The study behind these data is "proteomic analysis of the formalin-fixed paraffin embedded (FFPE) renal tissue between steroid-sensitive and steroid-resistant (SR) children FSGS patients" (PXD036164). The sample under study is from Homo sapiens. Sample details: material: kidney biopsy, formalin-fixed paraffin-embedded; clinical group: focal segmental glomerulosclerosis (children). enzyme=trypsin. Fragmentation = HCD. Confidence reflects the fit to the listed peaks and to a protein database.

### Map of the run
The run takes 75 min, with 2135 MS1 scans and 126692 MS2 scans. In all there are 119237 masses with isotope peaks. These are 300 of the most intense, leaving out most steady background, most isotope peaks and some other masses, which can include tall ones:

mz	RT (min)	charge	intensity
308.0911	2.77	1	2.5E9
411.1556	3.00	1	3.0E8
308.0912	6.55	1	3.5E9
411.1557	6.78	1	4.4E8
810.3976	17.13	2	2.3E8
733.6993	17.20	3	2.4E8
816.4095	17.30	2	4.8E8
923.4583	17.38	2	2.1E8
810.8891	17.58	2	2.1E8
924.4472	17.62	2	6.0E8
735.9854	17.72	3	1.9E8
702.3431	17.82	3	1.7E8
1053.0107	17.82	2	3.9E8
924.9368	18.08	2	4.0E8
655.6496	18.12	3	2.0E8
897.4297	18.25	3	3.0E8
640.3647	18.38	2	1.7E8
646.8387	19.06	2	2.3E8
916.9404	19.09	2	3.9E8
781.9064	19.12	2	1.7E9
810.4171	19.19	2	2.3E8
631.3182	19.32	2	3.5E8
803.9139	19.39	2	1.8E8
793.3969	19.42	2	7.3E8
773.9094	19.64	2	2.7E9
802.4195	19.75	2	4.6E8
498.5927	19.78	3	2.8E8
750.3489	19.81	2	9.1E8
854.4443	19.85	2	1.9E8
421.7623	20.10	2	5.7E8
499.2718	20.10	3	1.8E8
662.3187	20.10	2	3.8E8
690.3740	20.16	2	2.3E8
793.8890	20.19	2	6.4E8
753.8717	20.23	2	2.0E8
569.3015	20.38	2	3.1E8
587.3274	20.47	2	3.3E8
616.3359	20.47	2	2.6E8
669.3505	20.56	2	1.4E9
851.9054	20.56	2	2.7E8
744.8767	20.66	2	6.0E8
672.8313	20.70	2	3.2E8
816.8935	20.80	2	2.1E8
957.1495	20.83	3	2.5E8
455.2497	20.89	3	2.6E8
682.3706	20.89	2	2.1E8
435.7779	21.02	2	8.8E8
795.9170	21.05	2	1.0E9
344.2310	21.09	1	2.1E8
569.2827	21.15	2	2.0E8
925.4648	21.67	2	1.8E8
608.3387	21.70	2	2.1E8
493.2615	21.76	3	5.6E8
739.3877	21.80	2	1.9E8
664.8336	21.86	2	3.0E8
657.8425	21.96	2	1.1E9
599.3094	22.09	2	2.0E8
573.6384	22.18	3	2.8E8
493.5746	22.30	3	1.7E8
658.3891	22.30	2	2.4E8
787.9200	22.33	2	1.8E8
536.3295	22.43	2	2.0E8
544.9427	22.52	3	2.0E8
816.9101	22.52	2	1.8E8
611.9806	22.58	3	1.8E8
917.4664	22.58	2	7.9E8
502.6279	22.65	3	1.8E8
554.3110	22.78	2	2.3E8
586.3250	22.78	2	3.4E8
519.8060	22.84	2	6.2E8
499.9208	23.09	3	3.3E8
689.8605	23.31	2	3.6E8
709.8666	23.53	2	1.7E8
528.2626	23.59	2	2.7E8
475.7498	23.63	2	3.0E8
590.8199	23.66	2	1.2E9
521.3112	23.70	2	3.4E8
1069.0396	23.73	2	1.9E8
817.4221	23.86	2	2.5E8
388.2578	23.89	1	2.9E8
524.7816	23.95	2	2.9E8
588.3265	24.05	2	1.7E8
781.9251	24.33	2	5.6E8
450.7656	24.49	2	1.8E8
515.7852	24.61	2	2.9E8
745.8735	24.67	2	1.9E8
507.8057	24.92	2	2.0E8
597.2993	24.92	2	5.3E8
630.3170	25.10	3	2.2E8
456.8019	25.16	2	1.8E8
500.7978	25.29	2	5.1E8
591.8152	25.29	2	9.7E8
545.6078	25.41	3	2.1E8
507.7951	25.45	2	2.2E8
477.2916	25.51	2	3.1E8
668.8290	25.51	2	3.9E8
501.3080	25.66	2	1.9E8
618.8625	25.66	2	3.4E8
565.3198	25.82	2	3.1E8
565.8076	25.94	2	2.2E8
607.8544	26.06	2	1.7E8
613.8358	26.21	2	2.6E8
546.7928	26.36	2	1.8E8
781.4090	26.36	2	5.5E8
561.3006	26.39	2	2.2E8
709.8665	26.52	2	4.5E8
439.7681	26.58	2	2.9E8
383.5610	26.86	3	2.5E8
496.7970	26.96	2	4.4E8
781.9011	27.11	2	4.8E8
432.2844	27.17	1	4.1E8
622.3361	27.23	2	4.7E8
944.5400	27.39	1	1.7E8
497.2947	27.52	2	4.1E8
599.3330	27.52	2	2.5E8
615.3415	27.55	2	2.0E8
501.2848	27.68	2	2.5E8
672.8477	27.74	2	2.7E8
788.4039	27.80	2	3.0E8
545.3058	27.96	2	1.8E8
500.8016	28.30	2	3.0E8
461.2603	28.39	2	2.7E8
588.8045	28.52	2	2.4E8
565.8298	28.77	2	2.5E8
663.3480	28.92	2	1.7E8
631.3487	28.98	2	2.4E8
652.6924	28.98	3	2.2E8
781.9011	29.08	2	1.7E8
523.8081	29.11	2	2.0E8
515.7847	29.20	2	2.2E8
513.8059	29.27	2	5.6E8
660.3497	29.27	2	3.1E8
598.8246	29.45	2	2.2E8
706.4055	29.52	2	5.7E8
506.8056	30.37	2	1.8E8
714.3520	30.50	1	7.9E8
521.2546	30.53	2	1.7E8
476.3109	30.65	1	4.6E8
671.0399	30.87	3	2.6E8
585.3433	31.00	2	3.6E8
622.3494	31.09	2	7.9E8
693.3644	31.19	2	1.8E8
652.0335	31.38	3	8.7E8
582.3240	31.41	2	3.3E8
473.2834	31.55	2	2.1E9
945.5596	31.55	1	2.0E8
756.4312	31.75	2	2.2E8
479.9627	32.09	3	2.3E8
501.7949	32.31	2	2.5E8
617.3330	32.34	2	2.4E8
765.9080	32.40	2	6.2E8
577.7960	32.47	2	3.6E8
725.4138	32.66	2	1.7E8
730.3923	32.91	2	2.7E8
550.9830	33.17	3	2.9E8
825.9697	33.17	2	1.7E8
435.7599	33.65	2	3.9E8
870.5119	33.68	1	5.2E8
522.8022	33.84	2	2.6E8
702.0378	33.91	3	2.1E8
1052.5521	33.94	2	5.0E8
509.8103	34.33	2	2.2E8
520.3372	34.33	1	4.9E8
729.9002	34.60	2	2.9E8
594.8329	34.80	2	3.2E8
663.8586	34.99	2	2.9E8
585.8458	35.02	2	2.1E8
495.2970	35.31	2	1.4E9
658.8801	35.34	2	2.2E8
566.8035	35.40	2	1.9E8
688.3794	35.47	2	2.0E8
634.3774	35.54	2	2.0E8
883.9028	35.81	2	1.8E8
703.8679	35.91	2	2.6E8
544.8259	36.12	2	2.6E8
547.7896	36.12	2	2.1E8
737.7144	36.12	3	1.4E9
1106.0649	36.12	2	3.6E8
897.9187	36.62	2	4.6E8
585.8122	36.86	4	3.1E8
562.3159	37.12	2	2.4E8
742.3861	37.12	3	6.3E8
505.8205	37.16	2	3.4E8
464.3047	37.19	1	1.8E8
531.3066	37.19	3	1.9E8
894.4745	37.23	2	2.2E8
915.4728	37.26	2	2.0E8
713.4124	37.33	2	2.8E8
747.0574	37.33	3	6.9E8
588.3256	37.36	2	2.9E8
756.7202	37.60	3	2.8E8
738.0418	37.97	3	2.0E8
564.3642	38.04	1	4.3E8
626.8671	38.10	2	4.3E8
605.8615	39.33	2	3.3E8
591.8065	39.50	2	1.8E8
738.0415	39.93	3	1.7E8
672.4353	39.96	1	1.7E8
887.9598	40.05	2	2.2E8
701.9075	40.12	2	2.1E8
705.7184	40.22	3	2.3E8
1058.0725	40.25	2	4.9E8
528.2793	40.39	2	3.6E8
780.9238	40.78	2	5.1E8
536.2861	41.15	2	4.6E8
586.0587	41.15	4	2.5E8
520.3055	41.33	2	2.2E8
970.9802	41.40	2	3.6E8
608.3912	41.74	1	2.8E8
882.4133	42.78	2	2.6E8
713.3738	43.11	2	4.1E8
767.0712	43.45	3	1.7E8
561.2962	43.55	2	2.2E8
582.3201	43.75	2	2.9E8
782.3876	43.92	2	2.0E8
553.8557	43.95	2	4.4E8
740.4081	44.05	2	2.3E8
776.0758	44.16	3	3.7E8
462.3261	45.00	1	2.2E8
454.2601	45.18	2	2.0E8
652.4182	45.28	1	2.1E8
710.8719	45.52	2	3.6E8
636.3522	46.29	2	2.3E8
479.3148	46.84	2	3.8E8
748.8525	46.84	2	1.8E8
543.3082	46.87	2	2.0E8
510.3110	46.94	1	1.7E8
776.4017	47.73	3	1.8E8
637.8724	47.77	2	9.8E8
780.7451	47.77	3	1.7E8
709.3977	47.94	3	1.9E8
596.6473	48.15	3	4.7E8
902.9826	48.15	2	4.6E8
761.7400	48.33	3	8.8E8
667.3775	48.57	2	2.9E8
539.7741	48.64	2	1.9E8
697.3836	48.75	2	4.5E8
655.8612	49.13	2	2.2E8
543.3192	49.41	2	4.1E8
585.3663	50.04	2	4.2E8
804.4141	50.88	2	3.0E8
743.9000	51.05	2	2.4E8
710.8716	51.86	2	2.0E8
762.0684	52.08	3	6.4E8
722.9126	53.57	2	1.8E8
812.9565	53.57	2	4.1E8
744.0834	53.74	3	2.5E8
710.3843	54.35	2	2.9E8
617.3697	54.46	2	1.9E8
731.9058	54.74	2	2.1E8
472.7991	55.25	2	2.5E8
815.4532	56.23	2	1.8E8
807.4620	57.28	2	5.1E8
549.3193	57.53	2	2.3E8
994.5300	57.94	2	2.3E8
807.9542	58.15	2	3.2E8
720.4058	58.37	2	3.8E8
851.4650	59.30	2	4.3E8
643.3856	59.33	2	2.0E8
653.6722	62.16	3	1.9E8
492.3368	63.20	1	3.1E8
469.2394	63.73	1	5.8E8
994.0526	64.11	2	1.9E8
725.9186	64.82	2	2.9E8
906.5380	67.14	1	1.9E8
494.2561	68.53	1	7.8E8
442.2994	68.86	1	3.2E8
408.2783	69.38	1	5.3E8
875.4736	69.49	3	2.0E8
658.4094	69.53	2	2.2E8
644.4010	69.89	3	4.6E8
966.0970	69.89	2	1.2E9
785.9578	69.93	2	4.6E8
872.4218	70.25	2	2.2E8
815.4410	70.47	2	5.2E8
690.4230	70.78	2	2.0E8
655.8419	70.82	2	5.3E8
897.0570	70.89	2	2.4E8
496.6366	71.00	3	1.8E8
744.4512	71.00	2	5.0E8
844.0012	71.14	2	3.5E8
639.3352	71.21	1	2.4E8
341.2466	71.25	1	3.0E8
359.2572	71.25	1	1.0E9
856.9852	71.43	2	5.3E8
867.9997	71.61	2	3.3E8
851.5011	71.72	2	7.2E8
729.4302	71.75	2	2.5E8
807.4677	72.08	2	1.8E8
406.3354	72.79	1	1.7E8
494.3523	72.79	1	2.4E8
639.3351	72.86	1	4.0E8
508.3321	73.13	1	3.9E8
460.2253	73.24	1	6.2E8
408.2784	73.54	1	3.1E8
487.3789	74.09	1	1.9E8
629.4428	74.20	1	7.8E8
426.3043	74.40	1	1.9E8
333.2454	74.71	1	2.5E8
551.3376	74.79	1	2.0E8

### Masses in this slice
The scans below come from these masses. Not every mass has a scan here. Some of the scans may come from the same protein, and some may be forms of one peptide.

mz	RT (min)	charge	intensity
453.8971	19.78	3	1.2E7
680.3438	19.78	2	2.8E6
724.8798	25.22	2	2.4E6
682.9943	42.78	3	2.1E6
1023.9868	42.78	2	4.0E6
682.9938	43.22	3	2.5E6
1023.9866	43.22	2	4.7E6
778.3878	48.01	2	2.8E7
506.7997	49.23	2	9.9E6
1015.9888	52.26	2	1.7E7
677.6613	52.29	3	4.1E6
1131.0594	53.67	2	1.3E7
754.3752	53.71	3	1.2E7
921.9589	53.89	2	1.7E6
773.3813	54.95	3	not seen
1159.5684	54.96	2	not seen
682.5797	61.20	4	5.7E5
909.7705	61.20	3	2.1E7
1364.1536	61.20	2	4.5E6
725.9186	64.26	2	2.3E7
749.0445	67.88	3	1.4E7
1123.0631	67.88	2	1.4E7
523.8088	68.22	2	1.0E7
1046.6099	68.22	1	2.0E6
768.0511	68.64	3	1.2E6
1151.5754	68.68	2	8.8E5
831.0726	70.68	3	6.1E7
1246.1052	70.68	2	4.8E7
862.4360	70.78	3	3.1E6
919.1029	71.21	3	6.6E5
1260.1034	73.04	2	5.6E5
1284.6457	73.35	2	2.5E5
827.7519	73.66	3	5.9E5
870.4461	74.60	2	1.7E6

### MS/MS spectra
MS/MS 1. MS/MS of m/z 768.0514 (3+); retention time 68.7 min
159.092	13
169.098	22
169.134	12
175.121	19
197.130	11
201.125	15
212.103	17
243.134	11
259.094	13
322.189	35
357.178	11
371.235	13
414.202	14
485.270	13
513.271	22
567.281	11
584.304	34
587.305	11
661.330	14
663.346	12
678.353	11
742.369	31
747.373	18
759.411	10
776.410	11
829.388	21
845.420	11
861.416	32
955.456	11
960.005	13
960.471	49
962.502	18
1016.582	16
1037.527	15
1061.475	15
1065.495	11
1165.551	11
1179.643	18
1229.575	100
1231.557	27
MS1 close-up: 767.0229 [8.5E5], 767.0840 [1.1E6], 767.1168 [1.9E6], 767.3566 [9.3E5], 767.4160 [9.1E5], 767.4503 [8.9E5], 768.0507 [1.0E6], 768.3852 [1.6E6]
What each peak is: 175.121: y1, 322.189: y2, 742.369: y6, 829.388: y7, 1061.475: y9, 1229.575: y11, 357.178: b3, 414.202: b4, 513.271: b5, 584.304: b6, 747.373: b7, 861.416: b8, 960.471: b9, 169.098: int(PA)
First choice: (+57.02)-LEGGVAYNVIPATMSASFDFR, 65% / another sequence or form, 35%

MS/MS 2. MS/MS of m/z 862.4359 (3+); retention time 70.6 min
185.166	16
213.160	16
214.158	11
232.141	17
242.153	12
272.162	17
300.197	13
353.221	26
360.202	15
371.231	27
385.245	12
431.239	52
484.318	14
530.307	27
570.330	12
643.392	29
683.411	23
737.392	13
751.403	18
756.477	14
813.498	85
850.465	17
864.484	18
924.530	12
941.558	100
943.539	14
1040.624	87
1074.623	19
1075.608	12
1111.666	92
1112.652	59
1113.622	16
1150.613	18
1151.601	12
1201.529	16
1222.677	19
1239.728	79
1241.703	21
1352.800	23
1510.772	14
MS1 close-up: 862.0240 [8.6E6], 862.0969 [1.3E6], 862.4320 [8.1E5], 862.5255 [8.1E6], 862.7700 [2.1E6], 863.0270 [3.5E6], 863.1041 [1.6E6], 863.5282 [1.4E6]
What each peak is: 737.392: y6, 850.465: y7, 1150.613: y11
First choice: QVALSFAQDFQEAGGSVLTNFEVK, 60% / another sequence or form, 40%

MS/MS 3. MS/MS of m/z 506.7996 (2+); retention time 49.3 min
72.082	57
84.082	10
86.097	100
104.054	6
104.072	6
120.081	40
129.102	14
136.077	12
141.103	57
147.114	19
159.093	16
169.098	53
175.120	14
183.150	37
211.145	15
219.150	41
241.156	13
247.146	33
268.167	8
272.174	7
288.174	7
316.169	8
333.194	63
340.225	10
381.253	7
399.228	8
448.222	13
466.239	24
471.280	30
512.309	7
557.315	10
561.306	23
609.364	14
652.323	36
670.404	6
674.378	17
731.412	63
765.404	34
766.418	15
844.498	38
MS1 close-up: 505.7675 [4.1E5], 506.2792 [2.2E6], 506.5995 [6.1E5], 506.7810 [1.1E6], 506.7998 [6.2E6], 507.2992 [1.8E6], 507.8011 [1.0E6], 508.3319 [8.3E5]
What each peak is: 147.114: y1, 333.194: y2, 448.222: y3, 561.306: y4, 731.412: y6, 844.498: y7, 471.280: y8^2, 169.098: b2, 129.102: y1-H2O, 316.169: y2-NH3, 141.103: a2, 183.150: int(PL-CO), 211.145: int(PL), 268.167: int(PLG), 381.253: int(PLGL), 399.228: int(GLLD), 609.364: int(PLGLLD), 84.082: imm(K-NH3), 86.097: imm(L/I), 159.093: imm(W)
First choice: APLGLLDWK, 99%

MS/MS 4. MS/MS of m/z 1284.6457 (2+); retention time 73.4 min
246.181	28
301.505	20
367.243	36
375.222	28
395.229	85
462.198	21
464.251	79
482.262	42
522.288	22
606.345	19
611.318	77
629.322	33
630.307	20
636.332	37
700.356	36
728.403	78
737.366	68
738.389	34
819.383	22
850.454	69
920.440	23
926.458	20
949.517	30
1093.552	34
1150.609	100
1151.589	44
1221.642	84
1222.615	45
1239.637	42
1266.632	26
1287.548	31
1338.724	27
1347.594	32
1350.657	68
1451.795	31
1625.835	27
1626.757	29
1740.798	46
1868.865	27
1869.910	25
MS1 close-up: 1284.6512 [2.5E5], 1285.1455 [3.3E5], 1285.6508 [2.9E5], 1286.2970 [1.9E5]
What each peak is: 246.181: y2, 375.222: y3, 522.288: y4, 636.332: y5, 737.366: y6, 850.454: y7, 949.517: y8, 1150.609: y11, 1221.642: y12, 611.318: y12^2, 1350.657: y13, 1625.835: y15, 1868.865: y17, 395.229: b4, 482.262: b5, 629.322: b6, 700.356: b7, 1347.594: b12, 926.458: y17-NH3^2, 464.251: b5-H2O, 462.198: int(FAQD)
First choice: (-17.03)-QVALSFAQDFQEAGGSVLTNFEVK, 99%

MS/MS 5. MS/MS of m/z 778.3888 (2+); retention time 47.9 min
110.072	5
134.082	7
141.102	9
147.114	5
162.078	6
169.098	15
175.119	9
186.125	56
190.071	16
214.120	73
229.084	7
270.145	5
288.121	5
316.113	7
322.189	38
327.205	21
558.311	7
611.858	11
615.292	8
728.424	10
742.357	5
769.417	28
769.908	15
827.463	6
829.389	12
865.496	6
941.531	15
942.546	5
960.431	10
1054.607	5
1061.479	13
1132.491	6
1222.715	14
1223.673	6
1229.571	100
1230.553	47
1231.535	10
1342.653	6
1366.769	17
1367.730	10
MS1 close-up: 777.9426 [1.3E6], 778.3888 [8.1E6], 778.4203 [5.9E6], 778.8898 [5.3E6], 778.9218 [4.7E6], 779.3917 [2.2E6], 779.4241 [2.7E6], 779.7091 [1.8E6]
What each peak is: 175.119: y1, 322.189: y2, 742.357: y6, 829.389: y7, 960.431: y8, 1061.479: y9, 1229.571: y11, 615.292: y11^2, 1342.653: y12, 214.120: b2, 327.205: b3, 186.125: a2, 141.102: int(PA-CO), 169.098: int(PA), 270.145: int(PAT)
First choice: NVIPATMSASFDFR, 99%

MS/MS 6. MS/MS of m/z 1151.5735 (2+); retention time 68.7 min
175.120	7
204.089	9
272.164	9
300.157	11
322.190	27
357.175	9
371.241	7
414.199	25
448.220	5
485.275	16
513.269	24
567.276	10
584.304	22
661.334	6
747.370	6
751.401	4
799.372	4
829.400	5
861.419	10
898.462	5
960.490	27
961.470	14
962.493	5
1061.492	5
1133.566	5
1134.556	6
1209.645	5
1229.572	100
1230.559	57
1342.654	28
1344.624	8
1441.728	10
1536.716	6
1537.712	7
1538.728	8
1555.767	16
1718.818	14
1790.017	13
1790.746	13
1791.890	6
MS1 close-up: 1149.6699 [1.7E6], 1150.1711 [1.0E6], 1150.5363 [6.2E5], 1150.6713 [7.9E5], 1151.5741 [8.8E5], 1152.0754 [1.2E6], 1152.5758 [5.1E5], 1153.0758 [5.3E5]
Against scan 5, the neutral mass is about 746.37 Da heavier. The peaks in common include scan 5's y1, y2, y7, y9, y11 and y12. Moved by the same mass: scan 5's b2 to 960.490 (b9 here).
What each peak is: 175.120: y1, 322.190: y2, 829.400: y7, 1061.492: y9, 1229.572: y11, 1342.654: y12, 1441.728: y13, 1555.767: y14, 300.157: b2, 357.175: b3, 414.199: b4, 513.269: b5, 584.304: b6, 747.370: b7, 861.419: b8, 960.490: b9, 1718.818: b17, 1538.728: y14-NH3, 272.164: a2, 485.275: a5, 448.220: int(VAYN)
First choice: (+57.02)-LEGGVAYNVIPATMSASFDFR, 70% / another sequence or form, 30%

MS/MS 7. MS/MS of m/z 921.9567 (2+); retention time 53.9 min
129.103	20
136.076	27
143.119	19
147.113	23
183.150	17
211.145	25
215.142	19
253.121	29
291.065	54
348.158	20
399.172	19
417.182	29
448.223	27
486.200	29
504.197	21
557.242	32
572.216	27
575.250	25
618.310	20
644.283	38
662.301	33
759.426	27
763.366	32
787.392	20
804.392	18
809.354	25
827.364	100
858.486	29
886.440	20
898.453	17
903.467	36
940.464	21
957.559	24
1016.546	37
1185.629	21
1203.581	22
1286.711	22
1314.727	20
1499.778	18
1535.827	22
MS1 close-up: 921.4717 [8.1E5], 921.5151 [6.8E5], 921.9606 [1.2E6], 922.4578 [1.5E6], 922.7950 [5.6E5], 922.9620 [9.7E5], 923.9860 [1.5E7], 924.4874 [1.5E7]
What each peak is: 253.121: y2, 827.364: y8, 804.392: b8, 903.467: b9, 1016.546: b10, 763.366: y8-CH4SO, 809.354: y8-H2O, 886.440: b9-NH3, 215.142: a2, 417.182: int(PATM(+15.99)), 448.223: int(VAYN), 575.250: int(PATM(+15.99)SA), 136.076: imm(Y)
First choice: LEGGVAYNVIPATM(+15.99)SASF, 45% / LEGGVAYNVIP(+15.99)ATMSASF, 15% / another sequence or form, 40%
The fragments leave the site open.

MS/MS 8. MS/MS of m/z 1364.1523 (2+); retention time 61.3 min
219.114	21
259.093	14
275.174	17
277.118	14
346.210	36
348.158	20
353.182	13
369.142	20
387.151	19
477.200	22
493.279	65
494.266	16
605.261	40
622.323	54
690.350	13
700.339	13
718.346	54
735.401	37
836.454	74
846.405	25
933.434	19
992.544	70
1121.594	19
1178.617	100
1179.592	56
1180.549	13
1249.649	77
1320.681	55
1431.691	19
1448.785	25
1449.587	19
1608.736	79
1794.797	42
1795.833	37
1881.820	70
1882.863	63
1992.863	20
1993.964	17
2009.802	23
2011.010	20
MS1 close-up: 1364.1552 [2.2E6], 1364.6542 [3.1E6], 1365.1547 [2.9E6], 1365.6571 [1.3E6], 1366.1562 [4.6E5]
What each peak is: 275.174: y2, 346.210: y3, 493.279: y4, 622.323: y5, 735.401: y6, 836.454: y7, 992.544: y9, 1121.594: y10, 1178.617: y11, 1249.649: y12, 1320.681: y13, 219.114: b2, 348.158: b3, 477.200: b4, 605.261: b5, 718.346: b6, 846.405: b7, 933.434: b8, 1992.863: b18, 700.339: b6-H2O, 690.350: a6, 259.093: int(EE), 277.118: int(FE), 369.142: int(EEQ-H2O), 387.151: int(EEQ)
First choice: AFEEQLQSWC(+57.02)QAAGEGVTLEFAQK, 99%

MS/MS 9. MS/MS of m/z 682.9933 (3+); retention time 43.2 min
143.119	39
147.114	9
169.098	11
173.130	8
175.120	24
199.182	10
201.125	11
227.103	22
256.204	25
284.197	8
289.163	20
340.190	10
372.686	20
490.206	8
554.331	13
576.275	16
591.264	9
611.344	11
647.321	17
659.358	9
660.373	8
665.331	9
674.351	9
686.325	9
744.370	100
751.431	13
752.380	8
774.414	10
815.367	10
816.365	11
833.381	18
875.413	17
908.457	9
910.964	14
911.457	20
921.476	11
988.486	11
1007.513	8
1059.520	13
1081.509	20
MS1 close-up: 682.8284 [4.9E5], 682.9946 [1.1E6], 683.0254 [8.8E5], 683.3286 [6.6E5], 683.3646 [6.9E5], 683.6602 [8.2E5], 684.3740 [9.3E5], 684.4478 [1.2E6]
What each peak is: 175.120: y1, 289.163: y2, 576.275: y5, 647.321: y6, 744.370: y7, 372.686: y7^2, 875.413: y8, 988.486: y9, 490.206: b4, 833.381: b7, 686.325: b6-H2O, 815.367: b7-H2O, 816.365: b7-NH3, 169.098: int(PA), 227.103: int(EP), 340.190: int(LEP)
First choice: DM(+15.99)NLTLEPEIMPAATDNR, 99%

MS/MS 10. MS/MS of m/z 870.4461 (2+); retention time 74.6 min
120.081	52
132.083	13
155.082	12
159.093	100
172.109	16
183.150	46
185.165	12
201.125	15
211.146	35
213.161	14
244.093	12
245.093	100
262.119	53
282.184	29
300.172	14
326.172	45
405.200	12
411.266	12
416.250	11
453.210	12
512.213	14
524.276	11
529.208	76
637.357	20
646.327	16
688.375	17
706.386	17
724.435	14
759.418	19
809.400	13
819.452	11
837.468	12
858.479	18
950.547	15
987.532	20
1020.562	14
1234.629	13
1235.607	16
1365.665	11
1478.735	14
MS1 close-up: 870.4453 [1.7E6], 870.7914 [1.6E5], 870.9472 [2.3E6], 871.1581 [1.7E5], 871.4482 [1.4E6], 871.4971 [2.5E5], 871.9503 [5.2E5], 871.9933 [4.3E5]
What each peak is: 262.119: y2, 244.093: b3, 529.208: b6, 1365.665: b14, 637.357: int(PEPTVL), 159.093: imm(W)
First choice: GADPGMPEPTVLSLLWG, 90%

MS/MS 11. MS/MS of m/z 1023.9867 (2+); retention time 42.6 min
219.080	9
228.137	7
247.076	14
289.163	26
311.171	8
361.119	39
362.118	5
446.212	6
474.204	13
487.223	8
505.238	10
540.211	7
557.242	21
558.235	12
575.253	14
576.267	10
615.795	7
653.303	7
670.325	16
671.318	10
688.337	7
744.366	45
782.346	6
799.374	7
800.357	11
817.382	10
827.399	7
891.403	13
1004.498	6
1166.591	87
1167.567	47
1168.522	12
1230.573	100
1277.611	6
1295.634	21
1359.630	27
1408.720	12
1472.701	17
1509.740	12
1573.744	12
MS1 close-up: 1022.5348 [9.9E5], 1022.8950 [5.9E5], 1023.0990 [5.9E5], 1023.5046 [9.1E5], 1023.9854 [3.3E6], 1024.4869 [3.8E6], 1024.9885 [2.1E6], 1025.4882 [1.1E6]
What each peak is: 289.163: y2, 505.238: y4, 744.366: y7, 891.403: y8, 1004.498: y9, 1230.573: y11, 615.795: y11^2, 1359.630: y12, 1472.701: y13, 1573.744: y14, 247.076: b2, 361.119: b3, 474.204: b4, 575.253: b5, 688.337: b6, 817.382: b7, 487.223: y4-H2O, 827.399: y8-CH4SO, 1166.591: y11-CH4SO, 1295.634: y12-CH4SO, 1408.720: y13-CH4SO, 557.242: b5-H2O, 670.325: b6-H2O, 799.374: b7-H2O, 800.357: b7-NH3, 219.080: a2, 446.212: a4, 228.137: int(NL)
First choice: DMNLTLEPEIM(+15.99)PAATDNR, 99%

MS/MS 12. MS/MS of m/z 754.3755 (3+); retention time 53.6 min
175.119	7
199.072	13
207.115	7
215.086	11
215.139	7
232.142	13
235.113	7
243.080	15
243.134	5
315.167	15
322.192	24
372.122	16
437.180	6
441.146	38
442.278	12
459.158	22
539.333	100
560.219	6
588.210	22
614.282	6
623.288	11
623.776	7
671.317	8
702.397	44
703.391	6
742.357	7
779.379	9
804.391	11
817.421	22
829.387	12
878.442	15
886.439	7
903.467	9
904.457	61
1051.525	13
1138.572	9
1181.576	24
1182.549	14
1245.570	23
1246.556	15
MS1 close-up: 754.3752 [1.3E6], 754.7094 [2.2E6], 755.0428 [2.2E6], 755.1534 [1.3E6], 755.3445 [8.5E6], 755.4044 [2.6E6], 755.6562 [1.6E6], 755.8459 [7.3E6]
Relative to scan 5, the neutral mass is about 705.34 Da heavier. The peaks in common include that scan's y1, y2, y6 and y7.
What each peak is: 175.119: y1, 322.192: y2, 671.317: y5, 742.357: y6, 829.387: y7, 1245.570: y11, 623.288: y11^2, 243.134: b2, 804.391: b8, 903.467: b9, 614.282: y11-H2O^2, 886.439: b9-NH3, 215.139: a2
First choice: LEGGVAYNVIPATM(+15.99)SASFDFR, 90%

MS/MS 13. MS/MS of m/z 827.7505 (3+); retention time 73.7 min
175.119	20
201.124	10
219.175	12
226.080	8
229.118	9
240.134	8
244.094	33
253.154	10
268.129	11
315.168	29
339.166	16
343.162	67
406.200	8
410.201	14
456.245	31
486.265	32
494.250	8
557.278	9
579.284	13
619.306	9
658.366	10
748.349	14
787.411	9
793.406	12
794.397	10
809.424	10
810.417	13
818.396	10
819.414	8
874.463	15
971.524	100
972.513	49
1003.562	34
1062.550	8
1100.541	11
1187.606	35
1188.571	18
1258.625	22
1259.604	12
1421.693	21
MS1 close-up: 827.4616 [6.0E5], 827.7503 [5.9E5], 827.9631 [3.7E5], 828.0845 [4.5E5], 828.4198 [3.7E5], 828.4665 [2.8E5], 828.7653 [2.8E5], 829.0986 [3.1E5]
What each peak is: 175.119: y1, 874.463: y7, 971.524: y8, 486.265: y8^2, 1100.541: y9, 1187.606: y10, 1258.625: y11, 1421.693: y12, 244.094: b2, 343.162: b3, 456.245: b4, 619.306: b5, 748.349: b6, 226.080: b2-H2O, 315.168: a3, 406.200: int(LYE)
First choice: (+27.99)-TNVLYELAQYASEPSEQELLR, 90%

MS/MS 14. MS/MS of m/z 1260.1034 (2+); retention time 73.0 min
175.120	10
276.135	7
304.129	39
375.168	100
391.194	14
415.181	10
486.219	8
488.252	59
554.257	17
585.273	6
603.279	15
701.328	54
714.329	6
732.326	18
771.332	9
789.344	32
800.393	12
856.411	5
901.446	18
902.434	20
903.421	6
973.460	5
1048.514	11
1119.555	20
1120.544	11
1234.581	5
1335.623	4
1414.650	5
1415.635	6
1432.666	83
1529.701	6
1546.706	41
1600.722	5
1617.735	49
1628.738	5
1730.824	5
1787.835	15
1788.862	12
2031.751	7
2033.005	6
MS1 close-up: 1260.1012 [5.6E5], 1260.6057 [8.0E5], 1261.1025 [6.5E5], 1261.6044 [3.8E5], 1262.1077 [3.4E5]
What each peak is: 175.120: y1, 391.194: y3, 554.257: y4, 701.328: y5, 800.393: y6, 901.446: y7, 1048.514: y8, 1119.555: y9, 1234.581: y10, 1335.623: y11, 1432.666: y12, 1546.706: y13, 1617.735: y14, 1730.824: y15, 1787.835: y16, 304.129: b3, 375.168: b4, 488.252: b5, 603.279: b6, 732.326: b7, 789.344: b8, 902.434: b9, 973.460: b10, 1414.650: y12-H2O, 1415.635: y12-NH3, 1529.701: y13-NH3, 585.273: b6-H2O, 771.332: b8-H2O, 1600.722: b16-H2O, 276.135: a3, 415.181: int(LDEG)
First choice: (+27.99)-AGFALDEGIANPTDAFTVFYSER, 90%

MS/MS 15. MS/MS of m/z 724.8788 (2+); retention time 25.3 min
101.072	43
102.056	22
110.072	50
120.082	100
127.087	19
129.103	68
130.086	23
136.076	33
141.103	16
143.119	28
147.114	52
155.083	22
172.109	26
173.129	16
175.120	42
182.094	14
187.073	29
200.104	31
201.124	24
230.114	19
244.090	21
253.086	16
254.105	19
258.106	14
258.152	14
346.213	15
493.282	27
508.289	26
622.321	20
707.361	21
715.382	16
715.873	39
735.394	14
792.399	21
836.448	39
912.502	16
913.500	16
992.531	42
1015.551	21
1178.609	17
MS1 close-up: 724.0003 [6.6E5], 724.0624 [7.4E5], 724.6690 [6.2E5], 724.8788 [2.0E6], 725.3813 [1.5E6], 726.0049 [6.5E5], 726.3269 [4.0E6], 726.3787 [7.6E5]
Relative to scan 8, the neutral mass is about 1278.55 Da lighter. Shared peaks include that scan's y3, y4, y5, y6, y7, y9 and y11.
What each peak is: 147.114: y1, 346.213: y3, 493.282: y4, 622.321: y5, 735.394: y6, 836.448: y7, 992.531: y9, 1178.609: y11, 200.104: b2, 129.103: y1-H2O, 130.086: y1-NH3, 182.094: b2-H2O, 101.072: a1, 172.109: a2, 715.873: precursor-H2O^2, 173.129: int(VT-CO), 187.073: int(GE), 201.124: int(VT), 102.056: imm(E), 120.082: imm(F)
First choice: QAAGEGVTLEFAQK, 99%

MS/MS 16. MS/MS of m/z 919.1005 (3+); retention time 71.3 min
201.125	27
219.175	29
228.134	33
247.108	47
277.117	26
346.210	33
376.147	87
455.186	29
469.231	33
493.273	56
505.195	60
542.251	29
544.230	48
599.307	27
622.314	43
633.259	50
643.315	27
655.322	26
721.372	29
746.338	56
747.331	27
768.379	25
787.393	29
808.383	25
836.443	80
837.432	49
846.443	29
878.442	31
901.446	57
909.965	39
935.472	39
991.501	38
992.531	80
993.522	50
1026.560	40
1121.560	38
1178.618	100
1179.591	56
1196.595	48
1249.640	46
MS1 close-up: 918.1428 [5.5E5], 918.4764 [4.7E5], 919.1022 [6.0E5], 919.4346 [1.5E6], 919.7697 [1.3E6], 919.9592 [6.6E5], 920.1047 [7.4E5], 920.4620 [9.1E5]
Against scan 8, this peptide measures about 27.99 Da heavier. Recurring here: that scan's y3, y4, y5, y7, y9, y11 and y12. Shifted by that mass: scan 8's b2 to 247.108, b3 to 376.147, b4 to 505.195, b5 to 633.259, b6 to 746.338.
What each peak is: 346.210: y3, 493.273: y4, 622.314: y5, 836.443: y7, 992.531: y9, 1178.618: y11, 1249.640: y12, 247.108: b2, 376.147: b3, 505.195: b4, 633.259: b5, 746.338: b6, 201.125: int(VT), 277.117: int(FE)
First choice: (+27.99)-AFEEQLQSWC(+57.02)QAAGEGVTLEFAQK, 90%

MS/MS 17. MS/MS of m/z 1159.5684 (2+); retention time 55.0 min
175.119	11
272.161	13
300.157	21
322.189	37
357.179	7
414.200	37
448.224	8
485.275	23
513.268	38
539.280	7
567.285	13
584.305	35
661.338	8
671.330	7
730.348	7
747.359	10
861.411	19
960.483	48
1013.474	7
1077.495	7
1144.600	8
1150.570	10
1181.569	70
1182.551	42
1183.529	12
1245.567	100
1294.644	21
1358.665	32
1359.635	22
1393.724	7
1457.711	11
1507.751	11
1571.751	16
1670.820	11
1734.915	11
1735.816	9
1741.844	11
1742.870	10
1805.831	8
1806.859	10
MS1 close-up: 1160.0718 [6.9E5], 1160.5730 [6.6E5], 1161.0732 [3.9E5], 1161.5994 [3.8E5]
Compared with scan 12, this peptide measures about 57.02 Da heavier. Shared peaks include scan 12's y1, y2 and y11. Moved by the same mass: that scan's b2 to 300.157, b8 to 861.411, b9 to 960.483.
What each peak is: 175.119: y1, 322.189: y2, 1245.567: y11, 1358.665: y12, 1457.711: y13, 1571.751: y14, 1805.831: y16, 300.157: b2, 357.179: b3, 414.200: b4, 513.268: b5, 584.305: b6, 747.359: b7, 861.411: b8, 960.483: b9, 1013.474: y9-CH4SO, 1294.644: y12-CH4SO, 1507.751: y14-CH4SO, 1670.820: y15-CH4SO, 272.161: a2, 485.275: a5, 1150.570: precursor-H2O^2
First choice: (+57.02)-LEGGVAYNVIPATM(+15.99)SASFDFR, 70% / (+57.02)-LEGGVAYNVIP(+15.99)ATMSASFDFR, 5% / another sequence or form, 25%
The fragments leave the site open.

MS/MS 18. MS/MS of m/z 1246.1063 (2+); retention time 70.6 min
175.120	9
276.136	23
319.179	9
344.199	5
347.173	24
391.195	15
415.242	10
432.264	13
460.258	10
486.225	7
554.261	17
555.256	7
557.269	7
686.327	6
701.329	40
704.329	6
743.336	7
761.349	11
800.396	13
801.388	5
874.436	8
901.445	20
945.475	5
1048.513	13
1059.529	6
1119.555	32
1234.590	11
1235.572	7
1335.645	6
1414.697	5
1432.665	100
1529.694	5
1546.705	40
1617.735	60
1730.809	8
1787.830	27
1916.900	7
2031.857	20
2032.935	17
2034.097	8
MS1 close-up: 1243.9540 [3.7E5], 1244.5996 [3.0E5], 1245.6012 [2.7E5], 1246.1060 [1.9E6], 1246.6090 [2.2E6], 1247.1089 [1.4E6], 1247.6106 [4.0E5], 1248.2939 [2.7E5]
Compared with scan 14, the neutral mass is about 27.99 Da lighter. Shared peaks include scan 14's y7, y8, y9, y10, y11, y12, y13 and y14. Shifted by that mass: that scan's b3 to 276.136, b4 to 347.173, b5 to 460.258, b7 to 704.329, b8 to 761.349.
What each peak is: 175.120: y1, 391.195: y3, 554.261: y4, 701.329: y5, 800.396: y6, 901.445: y7, 1048.513: y8, 1119.555: y9, 1234.590: y10, 1335.645: y11, 1432.665: y12, 1546.705: y13, 1617.735: y14, 1916.900: y17, 276.136: b3, 347.173: b4, 460.258: b5, 704.329: b7, 761.349: b8, 874.436: b9, 945.475: b10, 1059.529: b11, 1529.694: y13-NH3, 557.269: b6-H2O, 686.327: b7-H2O, 743.336: b8-H2O, 319.179: a4, 432.264: a5
First choice: AGFALDEGIANPTDAFTVFYSER, 99%

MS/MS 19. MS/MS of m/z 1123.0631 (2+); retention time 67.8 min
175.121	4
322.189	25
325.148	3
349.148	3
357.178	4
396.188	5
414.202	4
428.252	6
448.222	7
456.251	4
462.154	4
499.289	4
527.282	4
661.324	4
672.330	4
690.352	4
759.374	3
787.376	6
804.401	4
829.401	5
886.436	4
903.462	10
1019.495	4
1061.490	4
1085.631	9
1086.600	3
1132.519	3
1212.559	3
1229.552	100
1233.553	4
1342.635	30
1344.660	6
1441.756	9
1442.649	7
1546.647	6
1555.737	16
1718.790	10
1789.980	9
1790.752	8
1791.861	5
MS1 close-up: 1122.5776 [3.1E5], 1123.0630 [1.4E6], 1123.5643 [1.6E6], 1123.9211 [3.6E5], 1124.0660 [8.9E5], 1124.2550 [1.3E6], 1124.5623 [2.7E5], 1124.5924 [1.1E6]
Compared with scan 12, this peptide measures about 15.99 Da lighter. The peaks in common include scan 12's b8, b9, y1, y2 and y7. Moved by the same mass: that scan's y11 to 1229.552.
What each peak is: 175.121: y1, 322.189: y2, 829.401: y7, 1061.490: y9, 1132.519: y10, 1229.552: y11, 1342.635: y12, 1555.737: y14, 1718.790: y15, 357.178: b4, 456.251: b5, 527.282: b6, 690.352: b7, 804.401: b8, 903.462: b9, 1212.559: y11-NH3, 672.330: b7-H2O, 787.376: b8-NH3, 886.436: b9-NH3, 1791.861: b18-NH3, 428.252: a5, 499.289: a6, 448.222: int(VAYN)
First choice: LEGGVAYNVIPATMSASFDFR, 99%

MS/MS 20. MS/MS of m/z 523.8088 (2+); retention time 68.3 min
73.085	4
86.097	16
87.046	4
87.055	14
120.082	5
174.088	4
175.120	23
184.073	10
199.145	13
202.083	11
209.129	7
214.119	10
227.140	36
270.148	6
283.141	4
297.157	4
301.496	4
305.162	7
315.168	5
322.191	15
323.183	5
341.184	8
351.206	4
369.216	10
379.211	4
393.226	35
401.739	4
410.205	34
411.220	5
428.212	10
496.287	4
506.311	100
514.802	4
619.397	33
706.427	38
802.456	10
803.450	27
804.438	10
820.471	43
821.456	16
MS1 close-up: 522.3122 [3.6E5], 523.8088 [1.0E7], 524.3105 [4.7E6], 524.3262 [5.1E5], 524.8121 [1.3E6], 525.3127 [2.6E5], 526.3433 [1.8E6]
What each peak is: 175.120: y1, 322.191: y2, 393.226: y3, 506.311: y4, 619.397: y5, 706.427: y6, 820.471: y7, 227.140: b2, 341.184: b3, 428.212: b4, 305.162: y2-NH3, 802.456: y7-H2O, 803.450: y7-NH3, 401.739: y7-H2O^2, 209.129: b2-H2O, 410.205: b4-H2O, 199.145: a2, 514.802: precursor-H2O^2, 174.088: int(NS-CO), 184.073: int(NS-H2O), 202.083: int(NS), 214.119: int(VN), 297.157: int(NSI-H2O), 315.168: int(NSI), 86.097: imm(L/I), 87.055: imm(N), 120.082: imm(F)
First choice: (+27.99)-VVNSILAFR, 85% / another sequence or form, 15%

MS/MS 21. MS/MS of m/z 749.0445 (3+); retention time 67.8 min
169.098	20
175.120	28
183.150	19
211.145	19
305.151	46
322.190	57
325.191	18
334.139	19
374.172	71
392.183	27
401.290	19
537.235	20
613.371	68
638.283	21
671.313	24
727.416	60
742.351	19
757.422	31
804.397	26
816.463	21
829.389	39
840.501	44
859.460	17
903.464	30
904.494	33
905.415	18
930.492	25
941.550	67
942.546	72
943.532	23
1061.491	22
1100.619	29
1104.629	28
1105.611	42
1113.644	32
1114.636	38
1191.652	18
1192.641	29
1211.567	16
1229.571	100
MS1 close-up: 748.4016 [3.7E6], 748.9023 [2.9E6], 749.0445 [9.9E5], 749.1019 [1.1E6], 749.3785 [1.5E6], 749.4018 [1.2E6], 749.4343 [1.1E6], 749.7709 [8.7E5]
The same neutral mass as scan 19, in a different charge state and at about the same time. The peaks in common include that scan's b8, b9, y1, y2, y7, y9 and y11.
What each peak is: 175.120: y1, 322.190: y2, 671.313: y5, 742.351: y6, 829.389: y7, 1061.491: y9, 1229.571: y11, 804.397: b8, 903.464: b9, 1211.567: y11-H2O
First choice: LEGGVAYNVIPATMSASFDFR, 90%

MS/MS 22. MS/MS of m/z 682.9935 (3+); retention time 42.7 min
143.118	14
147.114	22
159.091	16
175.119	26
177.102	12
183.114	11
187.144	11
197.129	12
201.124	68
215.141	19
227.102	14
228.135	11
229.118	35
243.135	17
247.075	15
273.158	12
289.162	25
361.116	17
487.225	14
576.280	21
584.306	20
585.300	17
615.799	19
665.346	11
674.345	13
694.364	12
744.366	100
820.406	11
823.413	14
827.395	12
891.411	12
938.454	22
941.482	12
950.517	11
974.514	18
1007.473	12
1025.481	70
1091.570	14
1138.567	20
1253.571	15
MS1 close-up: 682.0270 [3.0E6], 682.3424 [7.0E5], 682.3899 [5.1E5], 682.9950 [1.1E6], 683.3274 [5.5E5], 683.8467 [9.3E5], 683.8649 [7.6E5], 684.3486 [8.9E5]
The same neutral mass as scan 11, in a different charge state and at about the same time. The peaks in common include that scan's b2, b3, y2, y7, y8 and y11^2.
What each peak is: 175.119: y1, 289.162: y2, 576.280: y5, 744.366: y7, 891.411: y8, 615.799: y11^2, 247.075: b2, 361.116: b3, 487.225: y4-H2O, 1025.481: b9-H2O, 1138.567: b10-H2O, 187.144: int(LT-CO), 197.129: int(LT-H2O), 215.141: int(LT), 227.102: int(EP), 228.135: int(NL), 243.135: int(LE)
First choice: DMNLTLEPEIM(+15.99)PAATDNR, 90%

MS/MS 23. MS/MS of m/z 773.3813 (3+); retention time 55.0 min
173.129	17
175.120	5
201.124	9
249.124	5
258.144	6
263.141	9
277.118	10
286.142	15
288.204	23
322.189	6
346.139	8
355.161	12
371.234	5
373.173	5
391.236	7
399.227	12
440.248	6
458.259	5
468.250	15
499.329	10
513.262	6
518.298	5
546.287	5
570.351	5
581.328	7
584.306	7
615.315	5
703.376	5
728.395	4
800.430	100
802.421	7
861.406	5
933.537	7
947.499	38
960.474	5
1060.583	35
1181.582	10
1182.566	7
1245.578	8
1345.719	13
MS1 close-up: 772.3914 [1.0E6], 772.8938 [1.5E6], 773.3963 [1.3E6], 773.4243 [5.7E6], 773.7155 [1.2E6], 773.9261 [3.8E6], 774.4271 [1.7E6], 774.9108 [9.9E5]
What each peak is: 175.120: y1, 322.189: y2, 1245.578: y11, 513.262: b5, 584.306: b6, 861.406: b8, 960.474: b9
First choice: (+57.02)-LEGGVAYNVIPATM(+15.99)SASFDFR, 35% / another sequence or form, 65%

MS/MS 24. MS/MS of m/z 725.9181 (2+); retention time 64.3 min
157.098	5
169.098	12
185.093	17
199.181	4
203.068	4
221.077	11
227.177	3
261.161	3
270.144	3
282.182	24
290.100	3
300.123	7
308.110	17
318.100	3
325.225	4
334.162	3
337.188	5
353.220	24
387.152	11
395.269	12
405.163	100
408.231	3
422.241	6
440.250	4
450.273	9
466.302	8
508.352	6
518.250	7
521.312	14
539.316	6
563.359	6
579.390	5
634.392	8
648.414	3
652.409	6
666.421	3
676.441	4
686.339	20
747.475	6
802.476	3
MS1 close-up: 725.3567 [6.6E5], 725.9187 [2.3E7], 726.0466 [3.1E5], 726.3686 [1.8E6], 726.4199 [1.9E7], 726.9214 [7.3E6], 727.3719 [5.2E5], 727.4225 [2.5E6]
What each peak is: 221.077: y2, 308.110: y3, 405.163: y4, 518.250: y5, 686.339: y7, 227.177: b2, 395.269: b4, 508.352: b5, 579.390: b6, 666.421: b7, 203.068: y2-H2O, 290.100: y3-H2O, 387.152: y4-H2O, 648.414: b7-H2O, 747.475: b8-H2O, 199.181: a2, 157.098: int(PS-CO), 169.098: int(PA), 185.093: int(PS), 282.182: int(LPA), 353.220: int(PALA), 440.250: int(PALAS)
First choice: LLPALASVPALPSDS, 99%

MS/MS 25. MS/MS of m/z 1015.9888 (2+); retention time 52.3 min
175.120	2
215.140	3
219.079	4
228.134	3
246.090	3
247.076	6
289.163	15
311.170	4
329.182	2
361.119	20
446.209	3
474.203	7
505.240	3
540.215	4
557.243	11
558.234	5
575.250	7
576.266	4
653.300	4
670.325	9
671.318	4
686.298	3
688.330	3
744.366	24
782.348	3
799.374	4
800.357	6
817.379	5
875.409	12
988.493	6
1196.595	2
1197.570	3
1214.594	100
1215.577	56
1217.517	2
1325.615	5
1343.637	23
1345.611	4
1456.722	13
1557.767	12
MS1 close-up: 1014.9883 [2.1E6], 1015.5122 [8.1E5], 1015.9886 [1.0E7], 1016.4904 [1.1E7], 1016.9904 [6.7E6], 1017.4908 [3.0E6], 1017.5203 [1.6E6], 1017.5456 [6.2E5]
Relative to scan 9, the neutral mass is about 16.00 Da lighter. Shared peaks include that scan's y1, y2, y7, y8 and y9. Moved by the same mass: scan 9's b4 to 474.203, b7 to 817.379.
What each peak is: 175.120: y1, 289.163: y2, 505.240: y4, 744.366: y7, 875.409: y8, 988.493: y9, 1214.594: y11, 1343.637: y12, 1456.722: y13, 1557.767: y14, 247.076: b2, 361.119: b3, 474.203: b4, 575.250: b5, 688.330: b6, 817.379: b7, 1197.570: y11-NH3, 1325.615: y12-H2O, 557.243: b5-H2O, 670.325: b6-H2O, 799.374: b7-H2O, 800.357: b7-NH3, 219.079: a2, 446.209: a4, 215.140: int(LT), 228.134: int(NL), 246.090: int(MN), 329.182: int(NLT)
First choice: DMNLTLEPEIMPAATDNR, 99%

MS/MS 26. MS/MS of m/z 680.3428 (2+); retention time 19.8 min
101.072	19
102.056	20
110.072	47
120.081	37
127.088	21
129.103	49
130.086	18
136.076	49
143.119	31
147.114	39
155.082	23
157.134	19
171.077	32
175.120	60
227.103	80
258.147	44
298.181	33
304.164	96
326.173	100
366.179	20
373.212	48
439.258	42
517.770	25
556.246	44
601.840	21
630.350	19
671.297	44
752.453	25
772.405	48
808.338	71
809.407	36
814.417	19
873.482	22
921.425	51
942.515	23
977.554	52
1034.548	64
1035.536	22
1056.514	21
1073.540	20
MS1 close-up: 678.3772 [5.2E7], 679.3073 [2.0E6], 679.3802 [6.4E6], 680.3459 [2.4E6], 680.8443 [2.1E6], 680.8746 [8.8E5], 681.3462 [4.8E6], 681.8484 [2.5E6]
What each peak is: 175.120: y1, 304.164: y2, 556.246: y4, 808.338: y6, 921.425: y7, 227.103: b2, 326.173: b3, 439.258: b4, 1056.514: b9, 102.056: a1, 298.181: a3, 366.179: int(LHD), 110.072: imm(H)
First choice: (+27.99)-TPVLLHDHDER, 85% / another sequence or form, 15%

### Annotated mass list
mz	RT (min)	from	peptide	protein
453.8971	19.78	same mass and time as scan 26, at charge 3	(+27.99)-TPVLLHDHDER	ACY1
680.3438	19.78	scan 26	(+27.99)-TPVLLHDHDER	ACY1
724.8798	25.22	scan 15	QAAGEGVTLEFAQK	ACY1
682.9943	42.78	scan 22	DMNLTLEPEIM(+15.99)PAATDNR	ACY1
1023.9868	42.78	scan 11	DMNLTLEPEIM(+15.99)PAATDNR	ACY1
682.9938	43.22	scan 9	DM(+15.99)NLTLEPEIMPAATDNR	ACY1
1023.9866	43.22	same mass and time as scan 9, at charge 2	DM(+15.99)NLTLEPEIMPAATDNR	ACY1
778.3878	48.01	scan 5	NVIPATMSASFDFR	ACY1
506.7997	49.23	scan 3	APLGLLDWK	SLC13A2
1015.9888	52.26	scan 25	DMNLTLEPEIMPAATDNR	ACY1
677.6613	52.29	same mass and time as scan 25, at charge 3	DMNLTLEPEIMPAATDNR	ACY1
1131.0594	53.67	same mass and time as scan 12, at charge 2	LEGGVAYNVIPATM(+15.99)SASFDFR	ACY1
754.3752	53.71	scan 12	LEGGVAYNVIPATM(+15.99)SASFDFR	ACY1
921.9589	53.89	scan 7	LEGGVAYNVIPATM(+15.99)SASF (only a guess)	ACY1, if the peptide is right
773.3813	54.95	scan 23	(+57.02)-LEGGVAYNVIPATM(+15.99)SASFDFR (only a guess)	ACY1, if the peptide is right
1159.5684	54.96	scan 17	(+57.02)-LEGGVAYNVIPATM(+15.99)SASFDFR (uncertain)	ACY1, if the peptide is right
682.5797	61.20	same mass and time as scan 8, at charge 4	AFEEQLQSWC(+57.02)QAAGEGVTLEFAQK	ACY1
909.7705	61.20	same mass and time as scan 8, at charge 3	AFEEQLQSWC(+57.02)QAAGEGVTLEFAQK	ACY1
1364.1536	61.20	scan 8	AFEEQLQSWC(+57.02)QAAGEGVTLEFAQK	ACY1
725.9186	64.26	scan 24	LLPALASVPALPSDS	ACY1
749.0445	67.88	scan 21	LEGGVAYNVIPATMSASFDFR	ACY1
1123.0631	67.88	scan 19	LEGGVAYNVIPATMSASFDFR	ACY1
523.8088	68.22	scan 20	(+27.99)-VVNSILAFR	ACY1
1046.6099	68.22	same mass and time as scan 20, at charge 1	(+27.99)-VVNSILAFR	ACY1
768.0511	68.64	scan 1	(+57.02)-LEGGVAYNVIPATMSASFDFR (uncertain)	ACY1, if the peptide is right
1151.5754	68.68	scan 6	(+57.02)-LEGGVAYNVIPATMSASFDFR (uncertain)	ACY1, if the peptide is right
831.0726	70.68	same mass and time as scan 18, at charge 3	AGFALDEGIANPTDAFTVFYSER	ACY1
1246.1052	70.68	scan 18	AGFALDEGIANPTDAFTVFYSER	ACY1
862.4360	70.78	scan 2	QVALSFAQDFQEAGGSVLTNFEVK (uncertain)	L2HGDH, if the peptide is right
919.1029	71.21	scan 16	(+27.99)-AFEEQLQSWC(+57.02)QAAGEGVTLEFAQK	ACY1
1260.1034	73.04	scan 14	(+27.99)-AGFALDEGIANPTDAFTVFYSER	ACY1
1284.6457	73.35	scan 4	(-17.03)-QVALSFAQDFQEAGGSVLTNFEVK	L2HGDH
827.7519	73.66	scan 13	(+27.99)-TNVLYELAQYASEPSEQELLR	POR
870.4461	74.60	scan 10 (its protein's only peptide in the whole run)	GADPGMPEPTVLSLLWG	TOMM7 (rests on one peptide)

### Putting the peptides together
- Scans 5, 8, 9, 11, 12, 14, 15, 16, 18, 19, 20, 21, 22, 24, 25 and 26: 9 peptides of Aminoacylase-1 (ACY1, Q03154). These scans cover residues 169-191, 222-230, 256-276, 285-308, 333-350, 368-378 and 394-408 of its 408 residues. Scans 1, 6, 7, 17 and 23 may belong here too.